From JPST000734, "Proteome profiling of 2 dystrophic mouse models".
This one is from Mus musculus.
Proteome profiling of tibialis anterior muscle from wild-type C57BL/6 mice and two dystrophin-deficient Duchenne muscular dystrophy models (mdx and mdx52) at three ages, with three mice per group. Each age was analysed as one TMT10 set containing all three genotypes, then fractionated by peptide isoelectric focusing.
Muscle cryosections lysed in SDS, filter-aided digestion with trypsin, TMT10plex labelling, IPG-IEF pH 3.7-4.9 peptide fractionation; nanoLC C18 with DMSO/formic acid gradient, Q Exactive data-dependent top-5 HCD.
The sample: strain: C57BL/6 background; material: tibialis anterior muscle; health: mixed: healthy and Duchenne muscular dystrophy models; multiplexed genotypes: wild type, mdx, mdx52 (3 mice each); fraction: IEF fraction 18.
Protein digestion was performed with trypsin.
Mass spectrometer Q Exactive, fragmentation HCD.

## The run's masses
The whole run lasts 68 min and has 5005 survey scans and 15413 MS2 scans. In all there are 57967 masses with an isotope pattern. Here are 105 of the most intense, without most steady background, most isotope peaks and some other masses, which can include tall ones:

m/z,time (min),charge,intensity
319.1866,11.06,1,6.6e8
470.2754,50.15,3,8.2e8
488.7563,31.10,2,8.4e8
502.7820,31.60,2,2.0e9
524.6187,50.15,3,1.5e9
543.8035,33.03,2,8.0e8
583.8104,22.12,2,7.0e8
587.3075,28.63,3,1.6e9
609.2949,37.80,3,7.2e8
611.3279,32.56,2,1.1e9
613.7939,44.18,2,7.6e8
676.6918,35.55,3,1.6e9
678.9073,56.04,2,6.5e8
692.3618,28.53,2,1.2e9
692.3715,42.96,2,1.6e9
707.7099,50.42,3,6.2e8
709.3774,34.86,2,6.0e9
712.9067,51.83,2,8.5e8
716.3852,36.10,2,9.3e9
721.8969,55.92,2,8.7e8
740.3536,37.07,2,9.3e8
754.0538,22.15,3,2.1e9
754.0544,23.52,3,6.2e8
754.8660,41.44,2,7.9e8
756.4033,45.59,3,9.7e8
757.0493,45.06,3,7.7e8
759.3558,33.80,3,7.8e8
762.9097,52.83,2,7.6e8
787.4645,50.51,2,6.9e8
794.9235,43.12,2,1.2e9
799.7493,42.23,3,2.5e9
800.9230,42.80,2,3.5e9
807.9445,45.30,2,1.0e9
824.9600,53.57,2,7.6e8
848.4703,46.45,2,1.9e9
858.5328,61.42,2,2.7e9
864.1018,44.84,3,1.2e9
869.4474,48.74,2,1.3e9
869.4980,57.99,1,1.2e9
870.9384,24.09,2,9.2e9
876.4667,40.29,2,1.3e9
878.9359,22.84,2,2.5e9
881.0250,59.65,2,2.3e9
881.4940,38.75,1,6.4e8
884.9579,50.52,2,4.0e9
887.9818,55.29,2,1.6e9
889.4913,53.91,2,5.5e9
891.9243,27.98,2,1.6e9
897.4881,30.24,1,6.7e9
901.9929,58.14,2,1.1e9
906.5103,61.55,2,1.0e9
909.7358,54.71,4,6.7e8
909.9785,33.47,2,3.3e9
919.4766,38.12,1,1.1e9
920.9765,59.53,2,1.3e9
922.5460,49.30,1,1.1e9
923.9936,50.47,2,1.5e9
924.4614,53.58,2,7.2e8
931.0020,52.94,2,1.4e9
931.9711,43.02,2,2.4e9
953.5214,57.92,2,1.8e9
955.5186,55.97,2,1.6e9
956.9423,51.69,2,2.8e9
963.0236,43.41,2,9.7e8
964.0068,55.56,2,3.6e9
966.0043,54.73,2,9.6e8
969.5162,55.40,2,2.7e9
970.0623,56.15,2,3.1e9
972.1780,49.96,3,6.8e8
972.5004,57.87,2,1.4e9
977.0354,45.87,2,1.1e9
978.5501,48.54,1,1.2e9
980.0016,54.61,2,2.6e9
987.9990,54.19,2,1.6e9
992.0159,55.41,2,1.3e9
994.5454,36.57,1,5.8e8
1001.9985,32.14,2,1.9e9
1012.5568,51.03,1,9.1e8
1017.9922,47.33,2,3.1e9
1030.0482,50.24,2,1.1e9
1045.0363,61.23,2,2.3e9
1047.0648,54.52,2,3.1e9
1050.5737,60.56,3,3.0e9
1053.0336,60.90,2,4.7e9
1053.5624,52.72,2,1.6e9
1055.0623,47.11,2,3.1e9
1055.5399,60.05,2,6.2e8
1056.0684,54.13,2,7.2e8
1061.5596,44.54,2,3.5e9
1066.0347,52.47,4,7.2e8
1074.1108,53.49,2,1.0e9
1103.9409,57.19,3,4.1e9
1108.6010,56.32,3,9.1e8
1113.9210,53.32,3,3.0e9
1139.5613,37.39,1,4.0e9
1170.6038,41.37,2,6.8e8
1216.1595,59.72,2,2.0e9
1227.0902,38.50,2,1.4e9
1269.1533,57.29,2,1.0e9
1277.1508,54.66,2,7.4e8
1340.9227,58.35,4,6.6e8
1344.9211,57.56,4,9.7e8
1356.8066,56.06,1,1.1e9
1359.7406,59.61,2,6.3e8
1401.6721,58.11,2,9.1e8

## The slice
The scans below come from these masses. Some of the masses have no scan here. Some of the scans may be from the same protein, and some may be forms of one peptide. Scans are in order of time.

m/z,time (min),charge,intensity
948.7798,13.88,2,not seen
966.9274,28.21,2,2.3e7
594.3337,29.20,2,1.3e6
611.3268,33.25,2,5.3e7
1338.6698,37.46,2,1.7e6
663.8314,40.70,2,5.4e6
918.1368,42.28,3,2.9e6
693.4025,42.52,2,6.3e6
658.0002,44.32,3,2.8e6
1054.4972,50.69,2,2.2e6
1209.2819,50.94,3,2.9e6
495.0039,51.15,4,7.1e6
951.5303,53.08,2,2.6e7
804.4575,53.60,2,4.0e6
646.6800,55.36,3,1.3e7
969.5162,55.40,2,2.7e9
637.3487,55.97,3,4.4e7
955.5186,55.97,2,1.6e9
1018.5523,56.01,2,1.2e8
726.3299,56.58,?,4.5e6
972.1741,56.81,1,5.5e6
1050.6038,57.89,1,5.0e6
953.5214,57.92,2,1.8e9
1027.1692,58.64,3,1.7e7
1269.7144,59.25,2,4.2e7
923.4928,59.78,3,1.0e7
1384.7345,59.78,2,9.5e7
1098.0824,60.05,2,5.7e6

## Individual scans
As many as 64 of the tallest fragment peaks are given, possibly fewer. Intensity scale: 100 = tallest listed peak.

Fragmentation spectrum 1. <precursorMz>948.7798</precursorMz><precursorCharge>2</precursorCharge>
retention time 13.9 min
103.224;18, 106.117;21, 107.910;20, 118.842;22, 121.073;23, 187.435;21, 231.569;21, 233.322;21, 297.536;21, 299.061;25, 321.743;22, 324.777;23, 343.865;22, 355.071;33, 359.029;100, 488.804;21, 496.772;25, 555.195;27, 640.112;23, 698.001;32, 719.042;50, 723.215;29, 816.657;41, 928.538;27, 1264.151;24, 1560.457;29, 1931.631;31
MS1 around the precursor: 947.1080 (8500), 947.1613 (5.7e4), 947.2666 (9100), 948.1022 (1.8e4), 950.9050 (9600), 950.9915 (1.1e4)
Candidate peptides: not identified

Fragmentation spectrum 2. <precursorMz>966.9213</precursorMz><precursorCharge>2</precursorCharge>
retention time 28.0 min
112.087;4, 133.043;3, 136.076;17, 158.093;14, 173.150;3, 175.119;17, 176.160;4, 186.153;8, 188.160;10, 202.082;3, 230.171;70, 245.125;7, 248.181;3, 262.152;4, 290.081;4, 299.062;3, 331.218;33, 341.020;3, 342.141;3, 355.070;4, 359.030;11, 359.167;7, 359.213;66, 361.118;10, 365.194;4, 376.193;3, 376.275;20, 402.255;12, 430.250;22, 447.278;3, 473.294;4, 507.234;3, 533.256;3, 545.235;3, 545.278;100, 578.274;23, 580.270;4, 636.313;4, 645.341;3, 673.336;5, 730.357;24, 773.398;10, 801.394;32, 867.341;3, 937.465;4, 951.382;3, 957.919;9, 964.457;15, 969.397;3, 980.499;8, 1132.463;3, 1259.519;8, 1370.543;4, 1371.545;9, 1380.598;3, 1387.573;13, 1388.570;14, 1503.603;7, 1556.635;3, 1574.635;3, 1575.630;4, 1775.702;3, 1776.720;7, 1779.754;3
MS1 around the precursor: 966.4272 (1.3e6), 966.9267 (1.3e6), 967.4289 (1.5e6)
Candidate peptides: {"[+229.1629]-EADQGAYTC[+57.0215]EAMNSR selected as M+1": 0.90}
Source protein: Basement membrane-specific heparan sulfate proteoglycan core protein (Hspg2, Q05793)
Marked peaks: 545.278 is b3+, 230.171 is tag ion, 359.213 is b1+, 331.218 is a1+, 801.394 is b6+, 730.357 is b5+, 578.274 is y5+, 430.250 is b2+, 136.076 is imm. Y, 175.119 is y1+, 964.457 is b7+, 158.093 is y1-NH3+, 1388.570 is y12+ 13C, 1387.573 is y12+, 402.255 is a2+, 361.118 is int. C[+57.0215]EA, 773.398 is a6+, 957.919 is prec-NH3++, 1371.545 is y12-NH3+ 13C, 1259.519 is y11+, 245.125 is y2-NH3+, 359.167 is y3-NH3+, 673.336 is b4+, 1370.543 is y12-NH3+, 262.152 is y2+, 112.087 is imm. R-NH3, 290.081 is int. C[+57.0215]E, 133.043 is imm. C(cam), 507.234 is y4+, 202.082 is int. NS, 376.193 is y3+, 867.341 is y7+, 645.341 is a4+

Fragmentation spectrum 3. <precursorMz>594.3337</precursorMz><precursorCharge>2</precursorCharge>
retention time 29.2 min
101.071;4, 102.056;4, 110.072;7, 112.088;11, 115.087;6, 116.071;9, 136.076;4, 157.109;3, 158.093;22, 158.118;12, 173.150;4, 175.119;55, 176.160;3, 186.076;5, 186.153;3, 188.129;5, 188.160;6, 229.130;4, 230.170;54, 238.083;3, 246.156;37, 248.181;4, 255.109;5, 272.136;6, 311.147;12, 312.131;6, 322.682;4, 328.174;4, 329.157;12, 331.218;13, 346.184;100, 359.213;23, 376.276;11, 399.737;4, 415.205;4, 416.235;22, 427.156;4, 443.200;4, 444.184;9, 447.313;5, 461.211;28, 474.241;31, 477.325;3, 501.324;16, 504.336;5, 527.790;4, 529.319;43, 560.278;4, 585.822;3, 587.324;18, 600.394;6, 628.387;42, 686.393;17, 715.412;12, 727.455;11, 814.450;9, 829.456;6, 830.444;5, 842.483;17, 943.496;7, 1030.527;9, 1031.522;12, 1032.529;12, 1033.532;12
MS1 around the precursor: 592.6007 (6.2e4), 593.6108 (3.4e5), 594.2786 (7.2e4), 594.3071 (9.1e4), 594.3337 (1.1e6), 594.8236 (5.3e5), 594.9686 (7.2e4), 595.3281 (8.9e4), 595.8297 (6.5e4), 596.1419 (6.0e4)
Candidate peptides: {"[+229.1629]-EGIVVN[+0.9840]GNR": 0.99}
Source protein: Guanylate-binding protein 7 (Gbp7, Q91Z40)
Marked peaks: 346.184 is y3+, 175.119 is y1+, 230.170 is tag ion, 529.319 is b3+, 628.387 is b4+, 461.211 is y4+, 359.213 is b1+, 158.093 is y1-NH3+, 416.235 is b2+, 842.483 is b6+, 501.324 is a3+, 331.218 is a1+, 329.157 is y3-NH3+, 727.455 is b5+, 112.088 is imm. R-NH3, 444.184 is y4-NH3+, 829.456 is y8+, 600.394 is a4+, 272.136 is y2-NH3+, 102.056 is imm. E, 443.200 is y4-H2O+, 560.278 is y5+, 328.174 is y3-H2O+, 585.822 is prec-NH3++, 157.109 is y1-H2O+

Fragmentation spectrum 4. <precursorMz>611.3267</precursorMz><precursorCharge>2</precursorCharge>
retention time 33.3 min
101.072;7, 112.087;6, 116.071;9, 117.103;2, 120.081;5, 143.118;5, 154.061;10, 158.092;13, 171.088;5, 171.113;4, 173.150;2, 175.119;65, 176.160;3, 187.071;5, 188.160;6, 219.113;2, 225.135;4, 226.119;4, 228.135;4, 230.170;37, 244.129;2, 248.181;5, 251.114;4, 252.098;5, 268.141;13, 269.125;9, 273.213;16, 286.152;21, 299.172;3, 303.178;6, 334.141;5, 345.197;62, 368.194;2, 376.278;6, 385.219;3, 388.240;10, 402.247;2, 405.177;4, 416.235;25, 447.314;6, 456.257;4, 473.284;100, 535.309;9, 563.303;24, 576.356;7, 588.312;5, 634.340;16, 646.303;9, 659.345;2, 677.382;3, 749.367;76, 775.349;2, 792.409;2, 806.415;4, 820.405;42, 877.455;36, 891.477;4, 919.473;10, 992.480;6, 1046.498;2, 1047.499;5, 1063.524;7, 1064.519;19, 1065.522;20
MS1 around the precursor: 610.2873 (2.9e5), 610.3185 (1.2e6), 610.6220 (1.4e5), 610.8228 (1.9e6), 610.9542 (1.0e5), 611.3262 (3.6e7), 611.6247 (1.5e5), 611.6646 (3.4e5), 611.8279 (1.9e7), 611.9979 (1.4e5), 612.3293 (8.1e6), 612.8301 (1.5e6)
Candidate peptides: {"[+229.1629]-DAFADAVQR": 0.99}
Source protein: Far upstream element-binding protein 2 (Khsrp, Q3U0V1)
Marked peaks: 473.284 is y4+, 749.367 is b5+, 175.119 is y1+, 345.197 is b1+, 820.405 is b6+, 230.170 is tag ion, 877.455 is y8+, 416.235 is b2+, 563.303 is b3+, 286.152 is y2-NH3+, 634.340 is b4+, 158.092 is y1-NH3+, 388.240 is a2+, 919.473 is b7+, 535.309 is a3+, 101.072 is imm. Q, 112.087 is imm. R-NH3, 303.178 is y2+, 143.118 is int. AV-CO, 120.081 is imm. F, 588.312 is y5+, 187.071 is int. AD, 334.141 is int. FAD, 806.415 is y7+, 456.257 is y4-NH3+, 228.135 is int. VQ, 405.177 is int. AFAD, 171.113 is int. AV, 891.477 is a7+, 385.219 is y3-NH3+, 299.172 is int. AVQ, 219.113 is int. AF, 659.345 is y6+, 402.247 is y3+, 792.409 is a6+

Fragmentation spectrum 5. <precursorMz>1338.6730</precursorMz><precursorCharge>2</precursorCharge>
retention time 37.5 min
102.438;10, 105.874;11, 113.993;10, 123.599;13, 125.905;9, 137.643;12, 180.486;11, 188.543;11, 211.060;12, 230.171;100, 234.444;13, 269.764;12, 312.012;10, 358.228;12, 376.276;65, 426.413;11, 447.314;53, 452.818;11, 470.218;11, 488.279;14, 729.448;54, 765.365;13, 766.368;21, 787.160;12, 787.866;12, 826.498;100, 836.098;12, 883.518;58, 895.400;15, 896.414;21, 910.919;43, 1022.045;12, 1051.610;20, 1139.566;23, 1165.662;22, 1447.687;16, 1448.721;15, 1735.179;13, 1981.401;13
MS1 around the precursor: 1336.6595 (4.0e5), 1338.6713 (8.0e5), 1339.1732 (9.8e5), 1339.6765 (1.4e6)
Candidate peptides: {"[+42.0106]-AM[+15.9949]NYSAK[+229.1629]DEVDGGPAGPPGGAAK[+229.1629]": 0.90}
Source protein: Cell cycle control protein 50A (Tmem30a, Q8VEK0)
Marked peaks: 826.498 is y7+, 230.171 is tag ion, 376.276 is y1+, 883.518 is y8+, 729.448 is y6+, 447.314 is y2+, 1165.662 is y12+, 1051.610 is y10+, 1447.687 is b11-CH4SO+

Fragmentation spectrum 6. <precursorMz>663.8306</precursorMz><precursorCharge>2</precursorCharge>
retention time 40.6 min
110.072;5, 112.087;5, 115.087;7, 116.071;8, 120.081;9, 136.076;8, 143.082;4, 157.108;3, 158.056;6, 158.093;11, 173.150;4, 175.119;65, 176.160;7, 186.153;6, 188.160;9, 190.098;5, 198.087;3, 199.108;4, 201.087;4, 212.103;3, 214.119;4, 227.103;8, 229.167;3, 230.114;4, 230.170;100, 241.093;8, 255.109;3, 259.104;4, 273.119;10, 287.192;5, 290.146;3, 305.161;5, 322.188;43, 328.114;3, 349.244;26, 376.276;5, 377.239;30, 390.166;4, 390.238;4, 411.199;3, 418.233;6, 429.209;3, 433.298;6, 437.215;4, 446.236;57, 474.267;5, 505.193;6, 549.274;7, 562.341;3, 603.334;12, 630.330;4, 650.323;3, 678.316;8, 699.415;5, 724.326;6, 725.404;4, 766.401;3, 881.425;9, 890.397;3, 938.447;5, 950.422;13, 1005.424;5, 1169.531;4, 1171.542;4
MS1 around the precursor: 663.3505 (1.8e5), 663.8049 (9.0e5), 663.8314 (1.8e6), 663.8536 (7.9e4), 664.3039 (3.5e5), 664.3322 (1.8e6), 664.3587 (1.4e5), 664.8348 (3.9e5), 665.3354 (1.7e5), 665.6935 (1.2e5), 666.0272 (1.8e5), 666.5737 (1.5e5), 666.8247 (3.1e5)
Candidate peptides: {"[+229.1629]-FPEYDGVDR": 0.99}
Source protein: Calsequestrin-1 (Casq1, O09165)
Marked peaks: 230.170 is tag ion, 175.119 is y1+, 446.236 is y4+, 377.239 is b1+, 349.244 is a1+, 950.422 is y8+, 603.334 is b3+, 158.093 is y1-NH3+, 273.119 is y2-NH3+, 881.425 is b5+, 120.081 is imm. F, 136.076 is imm. Y, 227.103 is int. PE, 505.193 is int. PEYD, 724.326 is y6+, 112.087 is imm. R-NH3, 938.447 is b6+, 199.108 is int. PE-CO, 390.166 is int. PEY, 157.108 is y1-H2O+, 429.209 is y4-NH3+, 290.146 is y2+, 766.401 is b4+

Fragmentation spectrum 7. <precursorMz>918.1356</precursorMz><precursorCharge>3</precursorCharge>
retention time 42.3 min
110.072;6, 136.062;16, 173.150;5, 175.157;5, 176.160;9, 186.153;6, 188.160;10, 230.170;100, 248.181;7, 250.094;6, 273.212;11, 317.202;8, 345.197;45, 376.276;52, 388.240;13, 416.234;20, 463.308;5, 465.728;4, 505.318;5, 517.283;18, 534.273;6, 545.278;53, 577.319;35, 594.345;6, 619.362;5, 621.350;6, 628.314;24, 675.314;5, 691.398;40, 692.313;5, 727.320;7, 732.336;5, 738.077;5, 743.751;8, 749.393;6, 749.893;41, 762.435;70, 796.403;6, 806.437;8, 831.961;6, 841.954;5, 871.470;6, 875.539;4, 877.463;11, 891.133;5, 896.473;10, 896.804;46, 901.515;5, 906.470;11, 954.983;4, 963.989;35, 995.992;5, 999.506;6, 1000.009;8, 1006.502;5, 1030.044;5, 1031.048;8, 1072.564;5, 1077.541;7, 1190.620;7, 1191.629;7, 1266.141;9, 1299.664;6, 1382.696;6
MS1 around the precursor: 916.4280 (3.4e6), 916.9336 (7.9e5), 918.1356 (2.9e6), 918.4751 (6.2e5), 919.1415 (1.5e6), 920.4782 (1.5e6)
Candidate peptides: {"[+229.1629]-DAEM[+15.9949]PATEK[+229.1629]DLAEDAPW[+31.9898]K[+229.1629]": 0.90}
Source protein: Filamin-A (Flna, Q8BTM8)
Marked peaks: 230.170 is tag ion, 762.435 is y4+, 545.278 is b3+, 376.276 is y1+, 896.804 is prec-CH4SO+++, 345.197 is b1+, 691.398 is y3+, 577.319 is y2-NH3+, 628.314 is b4-CH4SO+, 416.234 is b2+, 517.283 is a3+, 388.240 is a2+, 877.463 is y5+, 896.473 is y11++, 1031.048 is y14++, 317.202 is a1+, 1191.629 is y8+ 13C, 1077.541 is y7+, 1190.620 is y8+, 796.403 is b6-CH4SO+, 871.470 is int. PATEK[+229.1629]D, 594.345 is y2+, 831.961 is y10++, 1006.502 is y6+, 995.992 is b14++, 692.313 is b4+

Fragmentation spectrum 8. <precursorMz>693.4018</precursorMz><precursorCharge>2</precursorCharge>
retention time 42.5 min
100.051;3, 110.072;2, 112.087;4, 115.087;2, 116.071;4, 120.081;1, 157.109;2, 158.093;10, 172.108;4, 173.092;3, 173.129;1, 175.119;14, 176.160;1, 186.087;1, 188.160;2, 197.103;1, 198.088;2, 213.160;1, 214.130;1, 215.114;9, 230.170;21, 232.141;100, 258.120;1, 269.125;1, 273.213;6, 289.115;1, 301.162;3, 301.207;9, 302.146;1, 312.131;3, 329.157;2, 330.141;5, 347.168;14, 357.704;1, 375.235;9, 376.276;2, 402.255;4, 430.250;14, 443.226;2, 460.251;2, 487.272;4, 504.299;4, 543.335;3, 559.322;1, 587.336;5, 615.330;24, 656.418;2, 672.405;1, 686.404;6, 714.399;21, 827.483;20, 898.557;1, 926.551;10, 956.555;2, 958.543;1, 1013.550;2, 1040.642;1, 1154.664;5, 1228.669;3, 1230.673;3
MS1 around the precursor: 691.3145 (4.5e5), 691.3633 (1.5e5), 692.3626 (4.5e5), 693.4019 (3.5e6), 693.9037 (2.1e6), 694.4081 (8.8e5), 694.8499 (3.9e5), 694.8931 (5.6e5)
Candidate peptides: {"[+229.1629]-AEGQVLVLDGR": 0.99}
Source protein: Large ribosomal subunit protein uL13 (Rpl13a, P19253)
Marked peaks: 232.141 is y2+, 615.330 is b4+, 714.399 is b5+, 230.170 is tag ion, 827.483 is b6+, 175.119 is y1+, 430.250 is b2+, 347.168 is y3+, 926.551 is b7+, 158.093 is y1-NH3+, 301.207 is b1+, 215.114 is y2-NH3+, 273.213 is a1+, 686.404 is a5+, 1154.664 is b9+, 330.141 is y3-NH3+, 587.336 is a4+, 402.255 is a2+, 487.272 is b3+, 112.087 is imm. R-NH3, 956.555 is y9+, 157.109 is y1-H2O+, 460.251 is y4+, 329.157 is y3-H2O+, 443.226 is y4-NH3+, 898.557 is a7+, 186.087 is int. GQ, 672.405 is y6+, 214.130 is y2-H2O+, 213.160 is int. VL, 559.322 is y5+

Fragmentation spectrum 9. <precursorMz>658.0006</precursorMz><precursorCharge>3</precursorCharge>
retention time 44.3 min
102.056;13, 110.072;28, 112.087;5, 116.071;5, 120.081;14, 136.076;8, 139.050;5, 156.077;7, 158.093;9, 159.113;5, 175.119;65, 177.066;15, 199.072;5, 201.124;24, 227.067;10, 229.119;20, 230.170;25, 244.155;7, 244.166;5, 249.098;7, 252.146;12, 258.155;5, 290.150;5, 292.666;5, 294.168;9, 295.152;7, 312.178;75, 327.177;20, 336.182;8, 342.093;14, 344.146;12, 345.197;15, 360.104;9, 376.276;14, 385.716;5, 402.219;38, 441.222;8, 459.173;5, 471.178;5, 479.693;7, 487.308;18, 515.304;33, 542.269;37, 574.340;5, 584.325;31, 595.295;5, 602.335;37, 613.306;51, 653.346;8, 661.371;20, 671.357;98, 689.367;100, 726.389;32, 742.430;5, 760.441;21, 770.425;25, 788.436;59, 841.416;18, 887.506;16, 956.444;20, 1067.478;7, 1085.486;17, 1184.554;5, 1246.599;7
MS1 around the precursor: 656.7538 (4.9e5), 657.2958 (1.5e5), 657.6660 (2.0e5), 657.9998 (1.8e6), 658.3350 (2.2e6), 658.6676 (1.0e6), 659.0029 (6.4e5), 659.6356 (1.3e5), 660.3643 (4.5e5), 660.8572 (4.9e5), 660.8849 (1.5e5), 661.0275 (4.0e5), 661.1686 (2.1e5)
Candidate peptides: {"[+229.1629]-DGLSSVVEDDLATEHR": 0.99}
Source protein: Extracellular serine/threonine protein kinase FAM20C (Fam20c, Q5MJS3)
Marked peaks: 689.367 is b5+, 671.357 is b5-H2O+, 312.178 is y2+, 175.119 is y1+, 788.436 is b6+, 613.306 is y5+, 402.219 is b2+, 602.335 is b4+, 542.269 is y4+, 515.304 is b3+, 726.389 is y6+, 584.325 is b4-H2O+, 110.072 is imm. H, 770.425 is b6-H2O+, 230.170 is tag ion, 201.124 is int. LS, 760.441 is a6+, 956.444 is y8+, 229.119 is int. VE, 661.371 is a5+, 841.416 is y7+, 487.308 is a3+, 1085.486 is y9+, 887.506 is b7+, 345.197 is b1+, 342.093 is int. EDD-H2O, 102.056 is imm. E, 344.146 is int. VED, 360.104 is int. EDD, 294.168 is y2-H2O+, 158.093 is y1-NH3+, 441.222 is y3+, 295.152 is y2-NH3+, 1067.478 is y9-H2O+, 1246.599 is b10+, 112.087 is imm. R-NH3, 595.295 is y5-H2O+, 574.340 is a4+, 1184.554 is y10+, 459.173 is int. VEDD

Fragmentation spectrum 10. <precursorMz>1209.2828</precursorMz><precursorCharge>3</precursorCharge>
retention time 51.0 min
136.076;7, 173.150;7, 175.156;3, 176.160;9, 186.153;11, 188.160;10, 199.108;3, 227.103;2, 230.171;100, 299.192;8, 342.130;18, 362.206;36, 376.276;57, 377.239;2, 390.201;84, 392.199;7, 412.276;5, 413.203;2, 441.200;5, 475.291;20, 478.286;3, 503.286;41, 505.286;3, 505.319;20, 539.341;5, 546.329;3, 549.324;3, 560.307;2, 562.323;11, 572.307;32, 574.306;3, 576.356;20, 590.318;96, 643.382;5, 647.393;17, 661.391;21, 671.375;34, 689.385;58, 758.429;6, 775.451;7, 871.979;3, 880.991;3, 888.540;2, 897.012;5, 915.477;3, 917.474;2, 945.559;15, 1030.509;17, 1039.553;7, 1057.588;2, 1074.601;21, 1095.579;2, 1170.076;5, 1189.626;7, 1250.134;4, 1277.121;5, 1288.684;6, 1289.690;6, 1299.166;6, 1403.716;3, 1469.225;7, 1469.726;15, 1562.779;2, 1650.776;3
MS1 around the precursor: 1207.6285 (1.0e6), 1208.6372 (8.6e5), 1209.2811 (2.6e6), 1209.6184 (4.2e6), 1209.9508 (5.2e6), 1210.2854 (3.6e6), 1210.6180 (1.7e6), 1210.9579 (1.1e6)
Candidate peptides: {"[+229.1629]-C[+57.0215]ISVPEDVYEQGC[+57.0215]VK[+229.1629]DVDEGLQAAEK[+229.1629]": 0.99}
Source protein: Acetyl-CoA carboxylase 2 (Acacb, E9Q4Z2)
Marked peaks: 230.171 is tag ion, 590.318 is b3+, 390.201 is b1+, 689.385 is b4+, 376.276 is y1+, 503.286 is b2+, 362.206 is a1+, 671.375 is b4-H2O+, 572.307 is b3-H2O+, 1074.601 is y8+, 661.391 is a4+, 505.319 is y2+, 576.356 is y3+, 475.291 is a2+, 342.130 is int. PED, 647.393 is y4+, 1030.509 is b7+, 945.559 is y7+, 1469.726 is y22++ 13C, 562.323 is a3+, 1189.626 is y9+, 775.451 is y5+, 1469.225 is y22++, 136.076 is imm. Y, 758.429 is y5-NH3+, 1289.690 is y10+ 13C, 1288.684 is y10+, 441.200 is int. VPED, 199.108 is int. PE-CO, 915.477 is b6+, 1403.716 is y11+, 880.991 is y12++, 413.203 is int. SVPE, 888.540 is y6+, 227.103 is int. PE

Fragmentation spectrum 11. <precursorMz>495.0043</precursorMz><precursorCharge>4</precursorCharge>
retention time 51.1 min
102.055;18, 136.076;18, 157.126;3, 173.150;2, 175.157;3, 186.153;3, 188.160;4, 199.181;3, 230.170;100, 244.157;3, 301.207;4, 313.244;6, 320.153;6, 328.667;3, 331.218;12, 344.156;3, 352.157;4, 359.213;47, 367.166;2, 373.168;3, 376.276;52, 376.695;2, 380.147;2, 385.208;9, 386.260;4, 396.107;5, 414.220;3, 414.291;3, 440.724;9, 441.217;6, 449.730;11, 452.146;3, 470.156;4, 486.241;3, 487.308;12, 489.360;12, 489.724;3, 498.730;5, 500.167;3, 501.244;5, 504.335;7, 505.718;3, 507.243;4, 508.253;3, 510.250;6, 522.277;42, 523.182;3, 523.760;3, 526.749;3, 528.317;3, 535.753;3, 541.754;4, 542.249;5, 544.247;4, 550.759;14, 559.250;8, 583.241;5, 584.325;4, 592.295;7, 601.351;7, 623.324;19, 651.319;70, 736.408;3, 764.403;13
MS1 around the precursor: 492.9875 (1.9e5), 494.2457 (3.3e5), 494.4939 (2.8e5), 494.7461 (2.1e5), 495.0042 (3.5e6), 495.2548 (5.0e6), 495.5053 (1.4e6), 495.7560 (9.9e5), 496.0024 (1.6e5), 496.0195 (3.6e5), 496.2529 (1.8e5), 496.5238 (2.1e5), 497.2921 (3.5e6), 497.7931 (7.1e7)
Candidate peptides: no reliable match

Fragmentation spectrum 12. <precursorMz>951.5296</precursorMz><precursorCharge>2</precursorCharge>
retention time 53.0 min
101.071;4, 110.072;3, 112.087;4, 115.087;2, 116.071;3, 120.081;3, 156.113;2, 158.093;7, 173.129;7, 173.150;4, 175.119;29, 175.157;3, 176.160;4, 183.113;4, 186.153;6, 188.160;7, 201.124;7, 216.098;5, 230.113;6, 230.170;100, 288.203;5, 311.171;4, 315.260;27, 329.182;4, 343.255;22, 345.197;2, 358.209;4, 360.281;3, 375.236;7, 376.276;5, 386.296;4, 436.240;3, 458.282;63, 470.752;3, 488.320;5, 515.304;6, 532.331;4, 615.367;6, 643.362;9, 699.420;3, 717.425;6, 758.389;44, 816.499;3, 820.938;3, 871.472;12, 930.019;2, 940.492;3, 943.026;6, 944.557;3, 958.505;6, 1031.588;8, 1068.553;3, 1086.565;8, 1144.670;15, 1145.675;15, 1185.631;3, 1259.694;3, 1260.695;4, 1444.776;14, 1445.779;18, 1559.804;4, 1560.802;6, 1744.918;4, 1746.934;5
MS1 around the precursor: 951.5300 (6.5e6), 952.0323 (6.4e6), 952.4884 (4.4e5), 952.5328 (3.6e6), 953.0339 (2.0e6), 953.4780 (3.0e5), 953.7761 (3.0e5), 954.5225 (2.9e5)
Candidate peptides: {"[+229.1629]-IDGQDISQVTQISLR": 0.99}
Source protein: ATP-binding cassette sub-family B member 6 (Abcb6, Q9DC29)
Marked peaks: 230.170 is tag ion, 458.282 is b2+, 758.389 is b5+, 175.119 is y1+, 315.260 is a1+, 343.255 is b1+, 1445.779 is y13+ 13C, 1145.675 is y10+ 13C, 1144.670 is y10+, 1444.776 is y13+, 871.472 is b6+, 643.362 is b4+, 1086.565 is b8+, 1031.588 is y9+, 375.236 is y3+, 158.093 is y1-NH3+, 173.129 is int. IS-CO, 201.124 is int. IS, 515.304 is b3+, 230.113 is int. TQ, 958.505 is b7+, 717.425 is y6+, 615.367 is a4+, 1560.802 is y14+ 13C, 216.098 is int. SQ, 488.320 is y4+, 288.203 is y2+, 311.171 is int. ISQ-H2O, 1559.804 is y14+, 1260.695 is y11+ 13C, 329.182 is int. ISQ, 358.209 is y3-NH3+, 112.087 is imm. R-NH3, 183.113 is int. IS-H2O, 101.071 is imm. Q, 1259.694 is y11+, 1185.631 is b9+, 940.492 is b7-H2O+, 699.420 is y6-H2O+, 944.557 is y8+, 816.499 is y7+, 1068.553 is b8-H2O+

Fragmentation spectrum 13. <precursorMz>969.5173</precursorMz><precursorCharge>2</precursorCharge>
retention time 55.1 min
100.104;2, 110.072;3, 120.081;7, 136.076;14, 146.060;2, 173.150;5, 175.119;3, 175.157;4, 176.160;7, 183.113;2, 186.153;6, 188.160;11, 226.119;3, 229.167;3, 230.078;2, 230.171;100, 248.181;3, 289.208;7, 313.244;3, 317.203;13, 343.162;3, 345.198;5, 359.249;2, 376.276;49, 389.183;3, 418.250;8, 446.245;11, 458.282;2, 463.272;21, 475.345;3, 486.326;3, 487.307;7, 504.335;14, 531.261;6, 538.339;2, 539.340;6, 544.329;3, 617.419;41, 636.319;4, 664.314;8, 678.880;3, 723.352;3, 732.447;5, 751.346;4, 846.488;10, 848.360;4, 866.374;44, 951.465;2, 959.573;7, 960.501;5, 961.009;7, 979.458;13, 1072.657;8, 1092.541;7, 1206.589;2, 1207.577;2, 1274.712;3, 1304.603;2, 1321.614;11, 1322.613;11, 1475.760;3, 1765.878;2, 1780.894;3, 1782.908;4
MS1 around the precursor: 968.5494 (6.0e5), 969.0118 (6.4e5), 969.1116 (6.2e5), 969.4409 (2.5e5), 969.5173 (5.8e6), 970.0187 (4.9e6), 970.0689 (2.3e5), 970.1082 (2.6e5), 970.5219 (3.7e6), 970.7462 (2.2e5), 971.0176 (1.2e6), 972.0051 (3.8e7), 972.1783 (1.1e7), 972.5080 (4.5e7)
Candidate peptides: {"[+229.1629]-SEW[+31.9898]SDLLNDLQK[+229.1629]": 0.90}
Source protein: ATP-dependent 6-phosphofructokinase, muscle type (Pfkm, P47857)
Marked peaks: 230.171 is tag ion, 376.276 is y1+, 866.374 is b5+, 617.419 is y3+, 504.335 is y2+, 979.458 is b6+, 317.203 is b1+, 1322.613 is b9+ 13C, 1321.614 is b9+, 446.245 is b2+, 846.488 is y5+, 1072.657 is y7+, 664.314 is b3+, 418.250 is a2+, 961.009 is prec-NH3++, 959.573 is y6+, 487.307 is y2-NH3+, 1092.541 is b7+, 289.208 is a1+, 732.447 is y4+, 848.360 is b5-H2O+, 636.319 is a3+, 751.346 is b4+, 1274.712 is y9+, 1475.760 is y10-NH3+, 343.162 is int. LND, 486.326 is y2-H2O+, 723.352 is a4+, 230.078 is int. ND, 359.249 is y1-NH3+, 951.465 is a6+, 1206.589 is b8+

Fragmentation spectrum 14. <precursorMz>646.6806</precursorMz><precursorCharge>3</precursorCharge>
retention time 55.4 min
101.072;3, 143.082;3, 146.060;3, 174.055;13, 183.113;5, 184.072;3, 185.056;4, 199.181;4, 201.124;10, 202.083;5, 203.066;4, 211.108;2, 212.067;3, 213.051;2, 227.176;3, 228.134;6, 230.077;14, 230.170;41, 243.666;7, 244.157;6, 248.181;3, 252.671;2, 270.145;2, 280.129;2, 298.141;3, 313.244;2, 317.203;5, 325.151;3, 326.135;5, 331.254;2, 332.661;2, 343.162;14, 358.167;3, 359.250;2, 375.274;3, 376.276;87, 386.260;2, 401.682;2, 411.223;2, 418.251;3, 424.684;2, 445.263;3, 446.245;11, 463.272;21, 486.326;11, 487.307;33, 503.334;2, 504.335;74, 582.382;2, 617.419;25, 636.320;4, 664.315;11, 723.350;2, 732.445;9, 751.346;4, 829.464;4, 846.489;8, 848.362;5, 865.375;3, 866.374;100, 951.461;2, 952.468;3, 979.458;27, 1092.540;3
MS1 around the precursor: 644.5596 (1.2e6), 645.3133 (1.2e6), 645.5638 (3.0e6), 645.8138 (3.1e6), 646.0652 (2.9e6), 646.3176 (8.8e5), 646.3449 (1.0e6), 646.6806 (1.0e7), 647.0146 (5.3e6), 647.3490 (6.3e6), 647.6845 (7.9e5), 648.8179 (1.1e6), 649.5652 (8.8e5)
Same neutral mass as scan 13, in a different charge state and at about the same time. Recurring here: scan 13's b5+, b6+, b7+, y1+, y2+, y3+, y4+ and y5+.
Candidate peptides: {"[+229.1629]-SEW[+31.9898]SDLLNDLQK[+229.1629]": 0.90}
Source protein: ATP-dependent 6-phosphofructokinase, muscle type (Pfkm, P47857)
Marked peaks: 866.374 is b5+, 376.276 is y1+, 504.335 is y2+, 230.170 is tag ion, 487.307 is y2-NH3+, 979.458 is b6+, 617.419 is y3+, 230.077 is int. ND, 343.162 is int. LND, 664.315 is b3+, 486.326 is y2-H2O+, 446.245 is b2+, 732.445 is y4+, 846.489 is y5+, 228.134 is int. LN, 244.157 is y2-NH3++, 848.362 is b5-H2O+, 317.203 is b1+, 202.083 is int. ND-CO, 636.320 is a3+, 203.066 is int. SD, 199.181 is int. LL-CO, 185.056 is int. SD-H2O, 829.464 is y5-NH3+, 751.346 is b4+, 1092.540 is b7+, 418.251 is a2+, 227.176 is int. LL, 101.072 is imm. Q, 952.468 is a6+ 13C, 951.461 is a6+, 723.350 is a4+, 359.250 is y1-NH3+, 252.671 is y2++

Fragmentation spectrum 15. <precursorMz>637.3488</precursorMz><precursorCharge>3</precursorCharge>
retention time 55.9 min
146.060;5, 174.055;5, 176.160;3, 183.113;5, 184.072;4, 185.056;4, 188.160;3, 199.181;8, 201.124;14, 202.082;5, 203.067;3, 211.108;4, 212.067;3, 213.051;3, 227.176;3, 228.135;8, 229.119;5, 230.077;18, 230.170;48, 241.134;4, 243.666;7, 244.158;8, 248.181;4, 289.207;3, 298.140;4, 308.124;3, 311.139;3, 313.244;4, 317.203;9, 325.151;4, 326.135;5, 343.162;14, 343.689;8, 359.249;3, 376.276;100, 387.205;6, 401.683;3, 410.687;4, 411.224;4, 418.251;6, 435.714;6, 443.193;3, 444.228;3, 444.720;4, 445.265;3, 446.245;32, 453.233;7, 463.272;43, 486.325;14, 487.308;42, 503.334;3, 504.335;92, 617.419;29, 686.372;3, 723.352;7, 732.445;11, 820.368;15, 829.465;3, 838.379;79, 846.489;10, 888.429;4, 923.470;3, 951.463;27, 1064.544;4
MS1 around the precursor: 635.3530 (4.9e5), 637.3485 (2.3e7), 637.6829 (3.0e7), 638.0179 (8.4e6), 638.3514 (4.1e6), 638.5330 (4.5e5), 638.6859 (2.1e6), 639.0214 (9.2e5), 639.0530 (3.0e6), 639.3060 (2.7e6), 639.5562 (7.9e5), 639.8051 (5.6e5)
Compared with scan 14, this peptide measures about 28.00 Da lighter. The peaks in common include that scan's b1+, b2+, y1+, y2+, y3+, y4+ and y5+. Moved by the same mass: scan 14's b4+ to 723.352, b5+ to 838.379, b6+ to 951.463, b7+ to 1064.544.
Candidate peptides: {"[+229.1629]-SEW[+3.9949]SDLLNDLQK[+229.1629]": 0.90}
Source protein: ATP-dependent 6-phosphofructokinase, muscle type (Pfkm, P47857)
Marked peaks: 376.276 is y1+, 504.335 is y2+, 838.379 is b5+, 230.170 is tag ion, 487.308 is y2-NH3+, 446.245 is b2+, 617.419 is y3+, 951.463 is b6+, 230.077 is int. ND, 820.368 is b5-H2O+, 343.162 is int. LND, 201.124 is int. DL-CO, 486.325 is y2-H2O+, 732.445 is y4+, 846.489 is y5+, 317.203 is b1+, 199.181 is int. LL-CO, 244.158 is y2-NH3++, 228.135 is int. LN, 723.352 is b4+, 418.251 is a2+, 202.082 is int. ND-CO, 229.119 is int. DL, 1064.544 is b7+, 185.056 is int. SD-H2O, 829.465 is y5-NH3+, 227.176 is int. LL, 923.470 is a6+, 203.067 is int. SD, 359.249 is y1-NH3+, 289.207 is a1+

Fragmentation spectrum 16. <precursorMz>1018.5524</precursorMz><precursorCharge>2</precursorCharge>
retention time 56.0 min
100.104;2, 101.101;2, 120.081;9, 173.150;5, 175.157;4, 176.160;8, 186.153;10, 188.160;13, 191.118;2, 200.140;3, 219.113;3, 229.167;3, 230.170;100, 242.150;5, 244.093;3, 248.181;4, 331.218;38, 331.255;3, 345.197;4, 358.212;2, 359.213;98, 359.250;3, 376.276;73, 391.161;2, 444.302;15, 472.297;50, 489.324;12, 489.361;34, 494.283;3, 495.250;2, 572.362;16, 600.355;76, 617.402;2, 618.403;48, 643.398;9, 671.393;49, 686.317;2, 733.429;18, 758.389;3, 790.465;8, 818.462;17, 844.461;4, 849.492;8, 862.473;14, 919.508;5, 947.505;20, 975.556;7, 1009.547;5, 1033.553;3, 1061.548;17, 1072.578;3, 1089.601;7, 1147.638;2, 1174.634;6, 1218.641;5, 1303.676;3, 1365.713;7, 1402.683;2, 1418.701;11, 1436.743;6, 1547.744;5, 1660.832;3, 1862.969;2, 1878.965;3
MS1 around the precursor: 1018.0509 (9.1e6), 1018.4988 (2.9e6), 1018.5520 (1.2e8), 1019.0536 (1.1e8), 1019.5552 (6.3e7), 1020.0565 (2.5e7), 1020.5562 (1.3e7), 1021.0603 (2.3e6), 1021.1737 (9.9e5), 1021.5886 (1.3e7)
Candidate peptides: {"[+229.1629]-ELQAFENIEDEIK[+229.1629]": 0.99}
Source protein: Calsequestrin-1 (Casq1, O09165)
Marked peaks: 230.170 is tag ion, 359.213 is b1+, 600.355 is b3+, 376.276 is y1+, 472.297 is b2+, 671.393 is b4+, 618.403 is y3+, 331.218 is a1+, 489.361 is y2+, 947.505 is b6+, 733.429 is y4+, 1061.548 is b7+, 818.462 is b5+, 572.362 is a3+, 444.302 is a2+, 862.473 is y5+, 1418.701 is b10+, 643.398 is a4+, 120.081 is imm. F, 790.465 is a5+, 1089.601 is y7+, 975.556 is y6+, 1365.713 is y9+, 1436.743 is y10+, 1174.634 is b8+, 1547.744 is b11+, 919.508 is a6+, 1218.641 is y8+, 1009.547 is prec-H2O++, 242.150 is int. LQ, 844.461 is y5-H2O+, 1303.676 is b9+, 1072.578 is y7-NH3+, 1033.553 is a7+, 359.250 is y1-NH3+, 219.113 is int. AF, 1660.832 is b12+, 244.093 is int. EN, 391.161 is int. FEN, 191.118 is int. AF-CO

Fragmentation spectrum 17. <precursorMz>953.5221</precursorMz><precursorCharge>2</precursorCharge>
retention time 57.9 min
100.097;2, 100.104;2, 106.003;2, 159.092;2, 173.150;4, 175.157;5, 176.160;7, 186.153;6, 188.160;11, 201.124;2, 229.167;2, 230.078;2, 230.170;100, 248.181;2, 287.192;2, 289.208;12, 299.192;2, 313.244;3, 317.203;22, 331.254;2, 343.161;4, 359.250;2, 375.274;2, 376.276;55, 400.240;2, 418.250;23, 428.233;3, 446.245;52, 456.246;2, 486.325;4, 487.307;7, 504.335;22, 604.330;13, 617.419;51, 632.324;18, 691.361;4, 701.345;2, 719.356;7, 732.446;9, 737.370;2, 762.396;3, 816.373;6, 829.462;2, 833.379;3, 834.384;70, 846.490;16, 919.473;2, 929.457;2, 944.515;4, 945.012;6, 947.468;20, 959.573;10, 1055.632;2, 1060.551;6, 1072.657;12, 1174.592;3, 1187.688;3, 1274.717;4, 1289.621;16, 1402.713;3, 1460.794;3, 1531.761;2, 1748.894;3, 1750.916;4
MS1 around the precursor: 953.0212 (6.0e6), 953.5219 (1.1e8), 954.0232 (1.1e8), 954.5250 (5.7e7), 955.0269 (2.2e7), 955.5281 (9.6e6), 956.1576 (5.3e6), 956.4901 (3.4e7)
Against scan 15, this peptide measures about 3.99 Da lighter. Recurring here: scan 15's b1+, b2+, y1+, y2+, y3+, y4+ and y5+. Moved by the same mass: that scan's b4+ to 719.356, b5+ to 834.384, b6+ to 947.468, b7+ to 1060.551.
Candidate peptides: {"[+229.1629]-SEWSDLLNDLQK[+229.1629]": 0.99}
Source protein: ATP-dependent 6-phosphofructokinase, muscle type (Pfkm, P47857)
Marked peaks: 230.170 is tag ion, 834.384 is b5+, 376.276 is y1+, 446.245 is b2+, 617.419 is y3+, 418.250 is a2+, 504.335 is y2+, 317.203 is b1+, 947.468 is b6+, 632.324 is b3+, 1289.621 is b9+, 846.490 is y5+, 604.330 is a3+, 1072.657 is y7+, 289.208 is a1+, 959.573 is y6+, 732.446 is y4+, 719.356 is b4+, 487.307 is y2-NH3+, 1060.551 is b7+, 816.373 is b5-H2O+, 945.012 is prec-NH3++, 944.515 is prec-H2O++, 691.361 is a4+, 343.161 is int. LND, 486.325 is y2-H2O+, 1274.717 is y9+, 1460.794 is y10+, 1187.688 is y8+, 428.233 is b2-H2O+, 1174.592 is b8+, 1402.713 is b10+, 159.092 is imm. W, 829.462 is y5-NH3+, 359.250 is y1-NH3+, 230.078 is int. ND, 1055.632 is y7-NH3+, 456.246 is int. DLLN, 919.473 is a6+, 929.457 is b6-H2O+, 701.345 is b4-H2O+

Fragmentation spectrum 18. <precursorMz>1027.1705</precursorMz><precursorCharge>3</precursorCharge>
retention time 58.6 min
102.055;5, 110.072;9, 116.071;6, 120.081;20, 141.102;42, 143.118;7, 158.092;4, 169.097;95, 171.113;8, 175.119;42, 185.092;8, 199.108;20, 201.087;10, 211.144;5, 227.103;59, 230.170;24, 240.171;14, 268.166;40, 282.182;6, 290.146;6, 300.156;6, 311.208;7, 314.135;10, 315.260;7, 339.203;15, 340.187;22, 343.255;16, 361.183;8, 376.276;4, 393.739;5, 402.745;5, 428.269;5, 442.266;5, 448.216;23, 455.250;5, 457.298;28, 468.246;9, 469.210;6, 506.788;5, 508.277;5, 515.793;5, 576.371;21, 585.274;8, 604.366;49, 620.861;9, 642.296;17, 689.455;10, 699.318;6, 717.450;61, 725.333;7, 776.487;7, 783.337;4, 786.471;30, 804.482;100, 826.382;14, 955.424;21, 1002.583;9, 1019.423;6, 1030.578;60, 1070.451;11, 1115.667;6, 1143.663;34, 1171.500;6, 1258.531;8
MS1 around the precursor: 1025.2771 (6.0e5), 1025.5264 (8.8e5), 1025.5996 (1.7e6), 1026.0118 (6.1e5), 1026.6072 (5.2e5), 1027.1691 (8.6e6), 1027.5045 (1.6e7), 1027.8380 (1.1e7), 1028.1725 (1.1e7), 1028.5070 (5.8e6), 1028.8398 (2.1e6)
Candidate peptides: {"[+229.1629]-LNFLSPELPAVAEFSTN[+0.9840]ETM[+15.9949]GHSADR": 0.65, "[+229.1629]-LNFLSPELPAVAEFSTNETM[+15.9949]GHSADR selected as M+1": 0.20}
Source protein: Trifunctional enzyme subunit beta, mitochondrial (Hadhb, Q99JY0)
Marked peaks for the first candidate: 804.482 is b5+, 169.097 is int. PA, 717.450 is b4+, 1030.578 is b7+, 227.103 is int. PE, 604.366 is b3+, 175.119 is y1+, 141.102 is int. PA-CO, 268.166 is int. PAV, 1143.663 is b8+, 786.471 is b5-H2O+, 457.298 is b2+, 230.170 is tag ion, 448.216 is y4+, 340.187 is int. PEL, 955.424 is y9-CH4SO+, 576.371 is a3+, 120.081 is imm. F, 199.108 is int. PE-CO, 642.296 is y6+, 343.255 is b1+, 339.203 is int. PAVA, 826.382 is y8-CH4SO+, 1070.451 is y10-CH4SO+, 689.455 is a4+, 314.135 is int. SPE, 201.087 is int. AE, 1002.583 is a7+, 468.246 is int. PAVAE, 110.072 is imm. H, 171.113 is int. AV, 361.183 is y3+, 185.092 is int. SP, 585.274 is y5+, 1258.531 is y12-CH4SO+, 725.333 is y7-CH4SO+, 315.260 is a1+, 776.487 is a5+, 143.118 is int. AV-CO, 1115.667 is a8+, 290.146 is y2+, 1171.500 is y11-CH4SO+, 282.182 is int. LPA, 1019.423 is y9+, 300.156 is int. VAE, 211.144 is int. LP, 102.055 is imm. E, 508.277 is int. PELPA, 158.092 is y1-NH3+

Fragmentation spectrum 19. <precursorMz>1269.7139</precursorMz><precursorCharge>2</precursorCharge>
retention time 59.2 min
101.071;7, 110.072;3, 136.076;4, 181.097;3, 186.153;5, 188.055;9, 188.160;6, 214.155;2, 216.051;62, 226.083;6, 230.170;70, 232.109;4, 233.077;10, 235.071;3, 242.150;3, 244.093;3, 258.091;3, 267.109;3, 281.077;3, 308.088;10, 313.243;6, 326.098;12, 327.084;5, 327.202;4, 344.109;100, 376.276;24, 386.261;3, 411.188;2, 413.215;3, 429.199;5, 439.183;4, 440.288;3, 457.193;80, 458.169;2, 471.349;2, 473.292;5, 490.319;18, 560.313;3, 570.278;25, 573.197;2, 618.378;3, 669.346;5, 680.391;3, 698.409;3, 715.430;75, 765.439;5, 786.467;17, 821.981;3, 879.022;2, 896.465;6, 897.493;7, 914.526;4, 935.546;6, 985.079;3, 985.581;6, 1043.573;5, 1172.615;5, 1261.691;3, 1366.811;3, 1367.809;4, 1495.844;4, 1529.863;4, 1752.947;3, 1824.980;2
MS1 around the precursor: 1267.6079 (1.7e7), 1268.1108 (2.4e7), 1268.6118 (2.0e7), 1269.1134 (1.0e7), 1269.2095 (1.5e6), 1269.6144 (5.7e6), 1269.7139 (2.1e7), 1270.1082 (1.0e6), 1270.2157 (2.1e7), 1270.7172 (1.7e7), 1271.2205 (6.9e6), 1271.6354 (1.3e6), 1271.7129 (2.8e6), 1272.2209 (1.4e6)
Candidate peptides: {"[+229.1629]-DQLIVNLLK[+100.0160]EEQAPQNK[+229.1629]": 0.80}
Source protein: L-lactate dehydrogenase A chain (Ldha, P06151), if the peptide is right
Marked peaks: 715.430 is y4+, 230.170 is tag ion, 376.276 is y1+, 490.319 is y2+, 786.467 is y5+, 101.071 is imm. Q, 897.493 is y6-NH3+, 1172.615 is y8+, 1043.573 is y7+, 473.292 is y2-NH3+, 914.526 is y6+, 1367.809 is b9+ 13C, 327.202 is int. IVN, 618.378 is y3+, 1752.947 is b12+, 1366.811 is b9+, 698.409 is y4-NH3+, 440.288 is int. LIVN

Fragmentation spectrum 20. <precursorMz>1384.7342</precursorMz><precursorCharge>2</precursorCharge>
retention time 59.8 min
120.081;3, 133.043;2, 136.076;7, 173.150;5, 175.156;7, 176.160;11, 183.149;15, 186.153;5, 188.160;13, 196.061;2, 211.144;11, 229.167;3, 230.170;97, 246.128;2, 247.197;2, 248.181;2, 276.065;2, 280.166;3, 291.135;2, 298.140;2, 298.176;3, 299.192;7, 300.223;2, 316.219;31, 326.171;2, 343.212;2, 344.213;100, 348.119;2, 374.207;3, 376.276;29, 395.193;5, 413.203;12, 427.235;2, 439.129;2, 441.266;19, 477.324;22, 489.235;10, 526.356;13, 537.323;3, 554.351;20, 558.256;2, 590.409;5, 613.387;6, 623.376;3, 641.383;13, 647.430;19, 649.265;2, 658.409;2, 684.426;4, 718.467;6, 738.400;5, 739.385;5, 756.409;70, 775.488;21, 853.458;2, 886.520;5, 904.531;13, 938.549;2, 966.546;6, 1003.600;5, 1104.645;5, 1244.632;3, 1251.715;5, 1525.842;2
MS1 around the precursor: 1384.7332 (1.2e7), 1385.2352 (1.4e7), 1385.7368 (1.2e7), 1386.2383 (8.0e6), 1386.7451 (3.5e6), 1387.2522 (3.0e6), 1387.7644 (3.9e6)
Candidate peptides: {"[+229.1629]-NPLSDPLYDC[+57.0215]IFTVEGAGLTK[+229.1629]": 0.99}
Source protein: Protein-glutamine gamma-glutamyltransferase 2 (Tgm2, P21981)
Marked peaks: 344.213 is b1+, 230.170 is tag ion, 756.409 is b5+, 316.219 is a1+, 376.276 is y1+, 477.324 is y2+, 775.488 is y6+, 554.351 is b3+, 441.266 is b2+, 647.430 is y4+, 183.149 is int. PL-CO, 526.356 is a3+, 641.383 is b4+, 904.531 is y7+, 413.203 is int. PLSD, 211.144 is int. PL, 489.235 is int. DPLY, 136.076 is imm. Y, 966.546 is b7+, 718.467 is y5+, 613.387 is a4+, 739.385 is b5-NH3+, 1003.600 is y8+, 738.400 is b5-H2O+, 590.409 is y3+, 1251.715 is y10+, 886.520 is y7-H2O+, 1104.645 is y9+, 120.081 is imm. F, 298.176 is int. PLS, 374.207 is int. PLY, 623.376 is b4-H2O+, 537.323 is b3-NH3+, 1244.632 is b9+, 280.166 is int. PLS-H2O, 276.065 is int. DC[+57.0215], 853.458 is b6+, 938.549 is a7+, 439.129 is int. YDC[+57.0215], 326.171 is int. DPL, 649.265 is int. PLYDC[+57.0215], 133.043 is imm. C(cam)

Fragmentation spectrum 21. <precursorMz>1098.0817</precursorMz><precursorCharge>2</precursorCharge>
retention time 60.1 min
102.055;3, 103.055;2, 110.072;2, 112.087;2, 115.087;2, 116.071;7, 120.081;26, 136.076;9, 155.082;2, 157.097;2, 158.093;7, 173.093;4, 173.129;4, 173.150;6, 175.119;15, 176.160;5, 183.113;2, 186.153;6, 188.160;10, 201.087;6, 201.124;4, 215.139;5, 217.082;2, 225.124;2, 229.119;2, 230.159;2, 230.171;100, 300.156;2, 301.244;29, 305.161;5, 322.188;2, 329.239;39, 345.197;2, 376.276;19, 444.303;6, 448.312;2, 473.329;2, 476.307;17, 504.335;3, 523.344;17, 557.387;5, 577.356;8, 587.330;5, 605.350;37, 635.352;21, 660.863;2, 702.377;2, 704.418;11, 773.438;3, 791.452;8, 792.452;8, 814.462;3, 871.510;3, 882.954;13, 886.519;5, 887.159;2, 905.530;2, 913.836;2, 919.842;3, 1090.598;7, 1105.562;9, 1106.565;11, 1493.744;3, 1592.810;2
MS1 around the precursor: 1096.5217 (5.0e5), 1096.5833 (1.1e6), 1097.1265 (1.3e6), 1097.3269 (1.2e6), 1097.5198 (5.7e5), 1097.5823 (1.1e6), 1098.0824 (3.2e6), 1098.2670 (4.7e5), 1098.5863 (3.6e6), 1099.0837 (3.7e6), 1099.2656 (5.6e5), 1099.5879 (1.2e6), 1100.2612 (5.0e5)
Candidate peptides: {"[+229.1629]-VFEVSLADLQNDE[+14.0157]VAFR": 0.85}
Source protein: Small ribosomal subunit protein eS1 (Rps3a, P97351)
Marked peaks: 230.171 is tag ion, 329.239 is b1+, 605.350 is b3+, 301.244 is a1+, 120.081 is imm. F, 635.352 is y5+, 476.307 is b2+, 175.119 is y1+, 704.418 is b4+, 1106.565 is y9+ 13C, 1105.562 is y9+, 792.452 is b5+ 13C, 791.452 is b5+, 577.356 is a3+, 1090.598 is b8+, 158.093 is y1-NH3+, 886.519 is b6-H2O+, 305.161 is y2-NH3+, 173.129 is int. SL-CO, 201.124 is int. SL, 102.055 is imm. E, 773.438 is b5-H2O+, 229.119 is int. EV, 448.312 is a2+, 322.188 is y2+, 183.113 is int. SL-H2O, 112.087 is imm. R-NH3, 300.156 is int. LAD

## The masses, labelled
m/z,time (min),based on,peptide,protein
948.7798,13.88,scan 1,unknown,-
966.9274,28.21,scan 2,[+229.1629]-EADQGAYTC[+57.0215]EAMNSR selected as M+1,Hspg2
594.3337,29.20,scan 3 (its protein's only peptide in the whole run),[+229.1629]-EGIVVN[+0.9840]GNR,Gbp7 (rests on one peptide)
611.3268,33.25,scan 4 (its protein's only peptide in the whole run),[+229.1629]-DAFADAVQR,Khsrp (rests on one peptide)
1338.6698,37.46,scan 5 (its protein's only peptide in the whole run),[+42.0106]-AM[+15.9949]NYSAK[+229.1629]DEVDGGPAGPPGGAAK[+229.1629],Tmem30a (rests on one peptide)
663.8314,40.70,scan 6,[+229.1629]-FPEYDGVDR,Casq1
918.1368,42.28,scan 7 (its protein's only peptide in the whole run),[+229.1629]-DAEM[+15.9949]PATEK[+229.1629]DLAEDAPW[+31.9898]K[+229.1629],Flna (rests on one peptide)
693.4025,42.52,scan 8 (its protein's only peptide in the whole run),[+229.1629]-AEGQVLVLDGR,Rpl13a (rests on one peptide)
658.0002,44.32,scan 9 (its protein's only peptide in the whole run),[+229.1629]-DGLSSVVEDDLATEHR,Fam20c (rests on one peptide)
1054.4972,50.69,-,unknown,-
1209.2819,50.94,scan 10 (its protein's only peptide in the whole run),[+229.1629]-C[+57.0215]ISVPEDVYEQGC[+57.0215]VK[+229.1629]DVDEGLQAAEK[+229.1629],Acacb (rests on one peptide)
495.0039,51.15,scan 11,unknown,-
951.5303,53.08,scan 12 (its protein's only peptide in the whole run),[+229.1629]-IDGQDISQVTQISLR,Abcb6 (rests on one peptide)
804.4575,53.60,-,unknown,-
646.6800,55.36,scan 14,[+229.1629]-SEW[+31.9898]SDLLNDLQK[+229.1629],Pfkm
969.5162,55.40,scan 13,[+229.1629]-SEW[+31.9898]SDLLNDLQK[+229.1629],Pfkm
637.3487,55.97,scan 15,[+229.1629]-SEW[+3.9949]SDLLNDLQK[+229.1629],Pfkm
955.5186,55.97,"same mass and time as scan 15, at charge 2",[+229.1629]-SEW[+3.9949]SDLLNDLQK[+229.1629],Pfkm
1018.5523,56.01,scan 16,[+229.1629]-ELQAFENIEDEIK[+229.1629],Casq1
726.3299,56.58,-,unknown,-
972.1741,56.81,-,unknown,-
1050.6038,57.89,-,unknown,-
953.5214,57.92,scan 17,[+229.1629]-SEWSDLLNDLQK[+229.1629],Pfkm
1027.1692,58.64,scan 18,[+229.1629]-LNFLSPELPAVAEFSTN[+0.9840]ETM[+15.9949]GHSADR (uncertain),Hadhb
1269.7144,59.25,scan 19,[+229.1629]-DQLIVNLLK[+100.0160]EEQAPQNK[+229.1629] (uncertain),"Ldha, if the peptide is right"
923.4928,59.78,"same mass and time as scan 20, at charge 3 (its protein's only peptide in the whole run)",[+229.1629]-NPLSDPLYDC[+57.0215]IFTVEGAGLTK[+229.1629],Tgm2 (rests on one peptide)
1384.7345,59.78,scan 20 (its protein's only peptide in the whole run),[+229.1629]-NPLSDPLYDC[+57.0215]IFTVEGAGLTK[+229.1629],Tgm2 (rests on one peptide)
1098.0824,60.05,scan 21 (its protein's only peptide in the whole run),[+229.1629]-VFEVSLADLQNDE[+14.0157]VAFR,Rps3a (rests on one peptide)

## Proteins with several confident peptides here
- Scans 6 and 16: 2 peptides of Calsequestrin-1 (Casq1, O09165). These scans cover residues 40-48 and 169-181 of its 405 residues.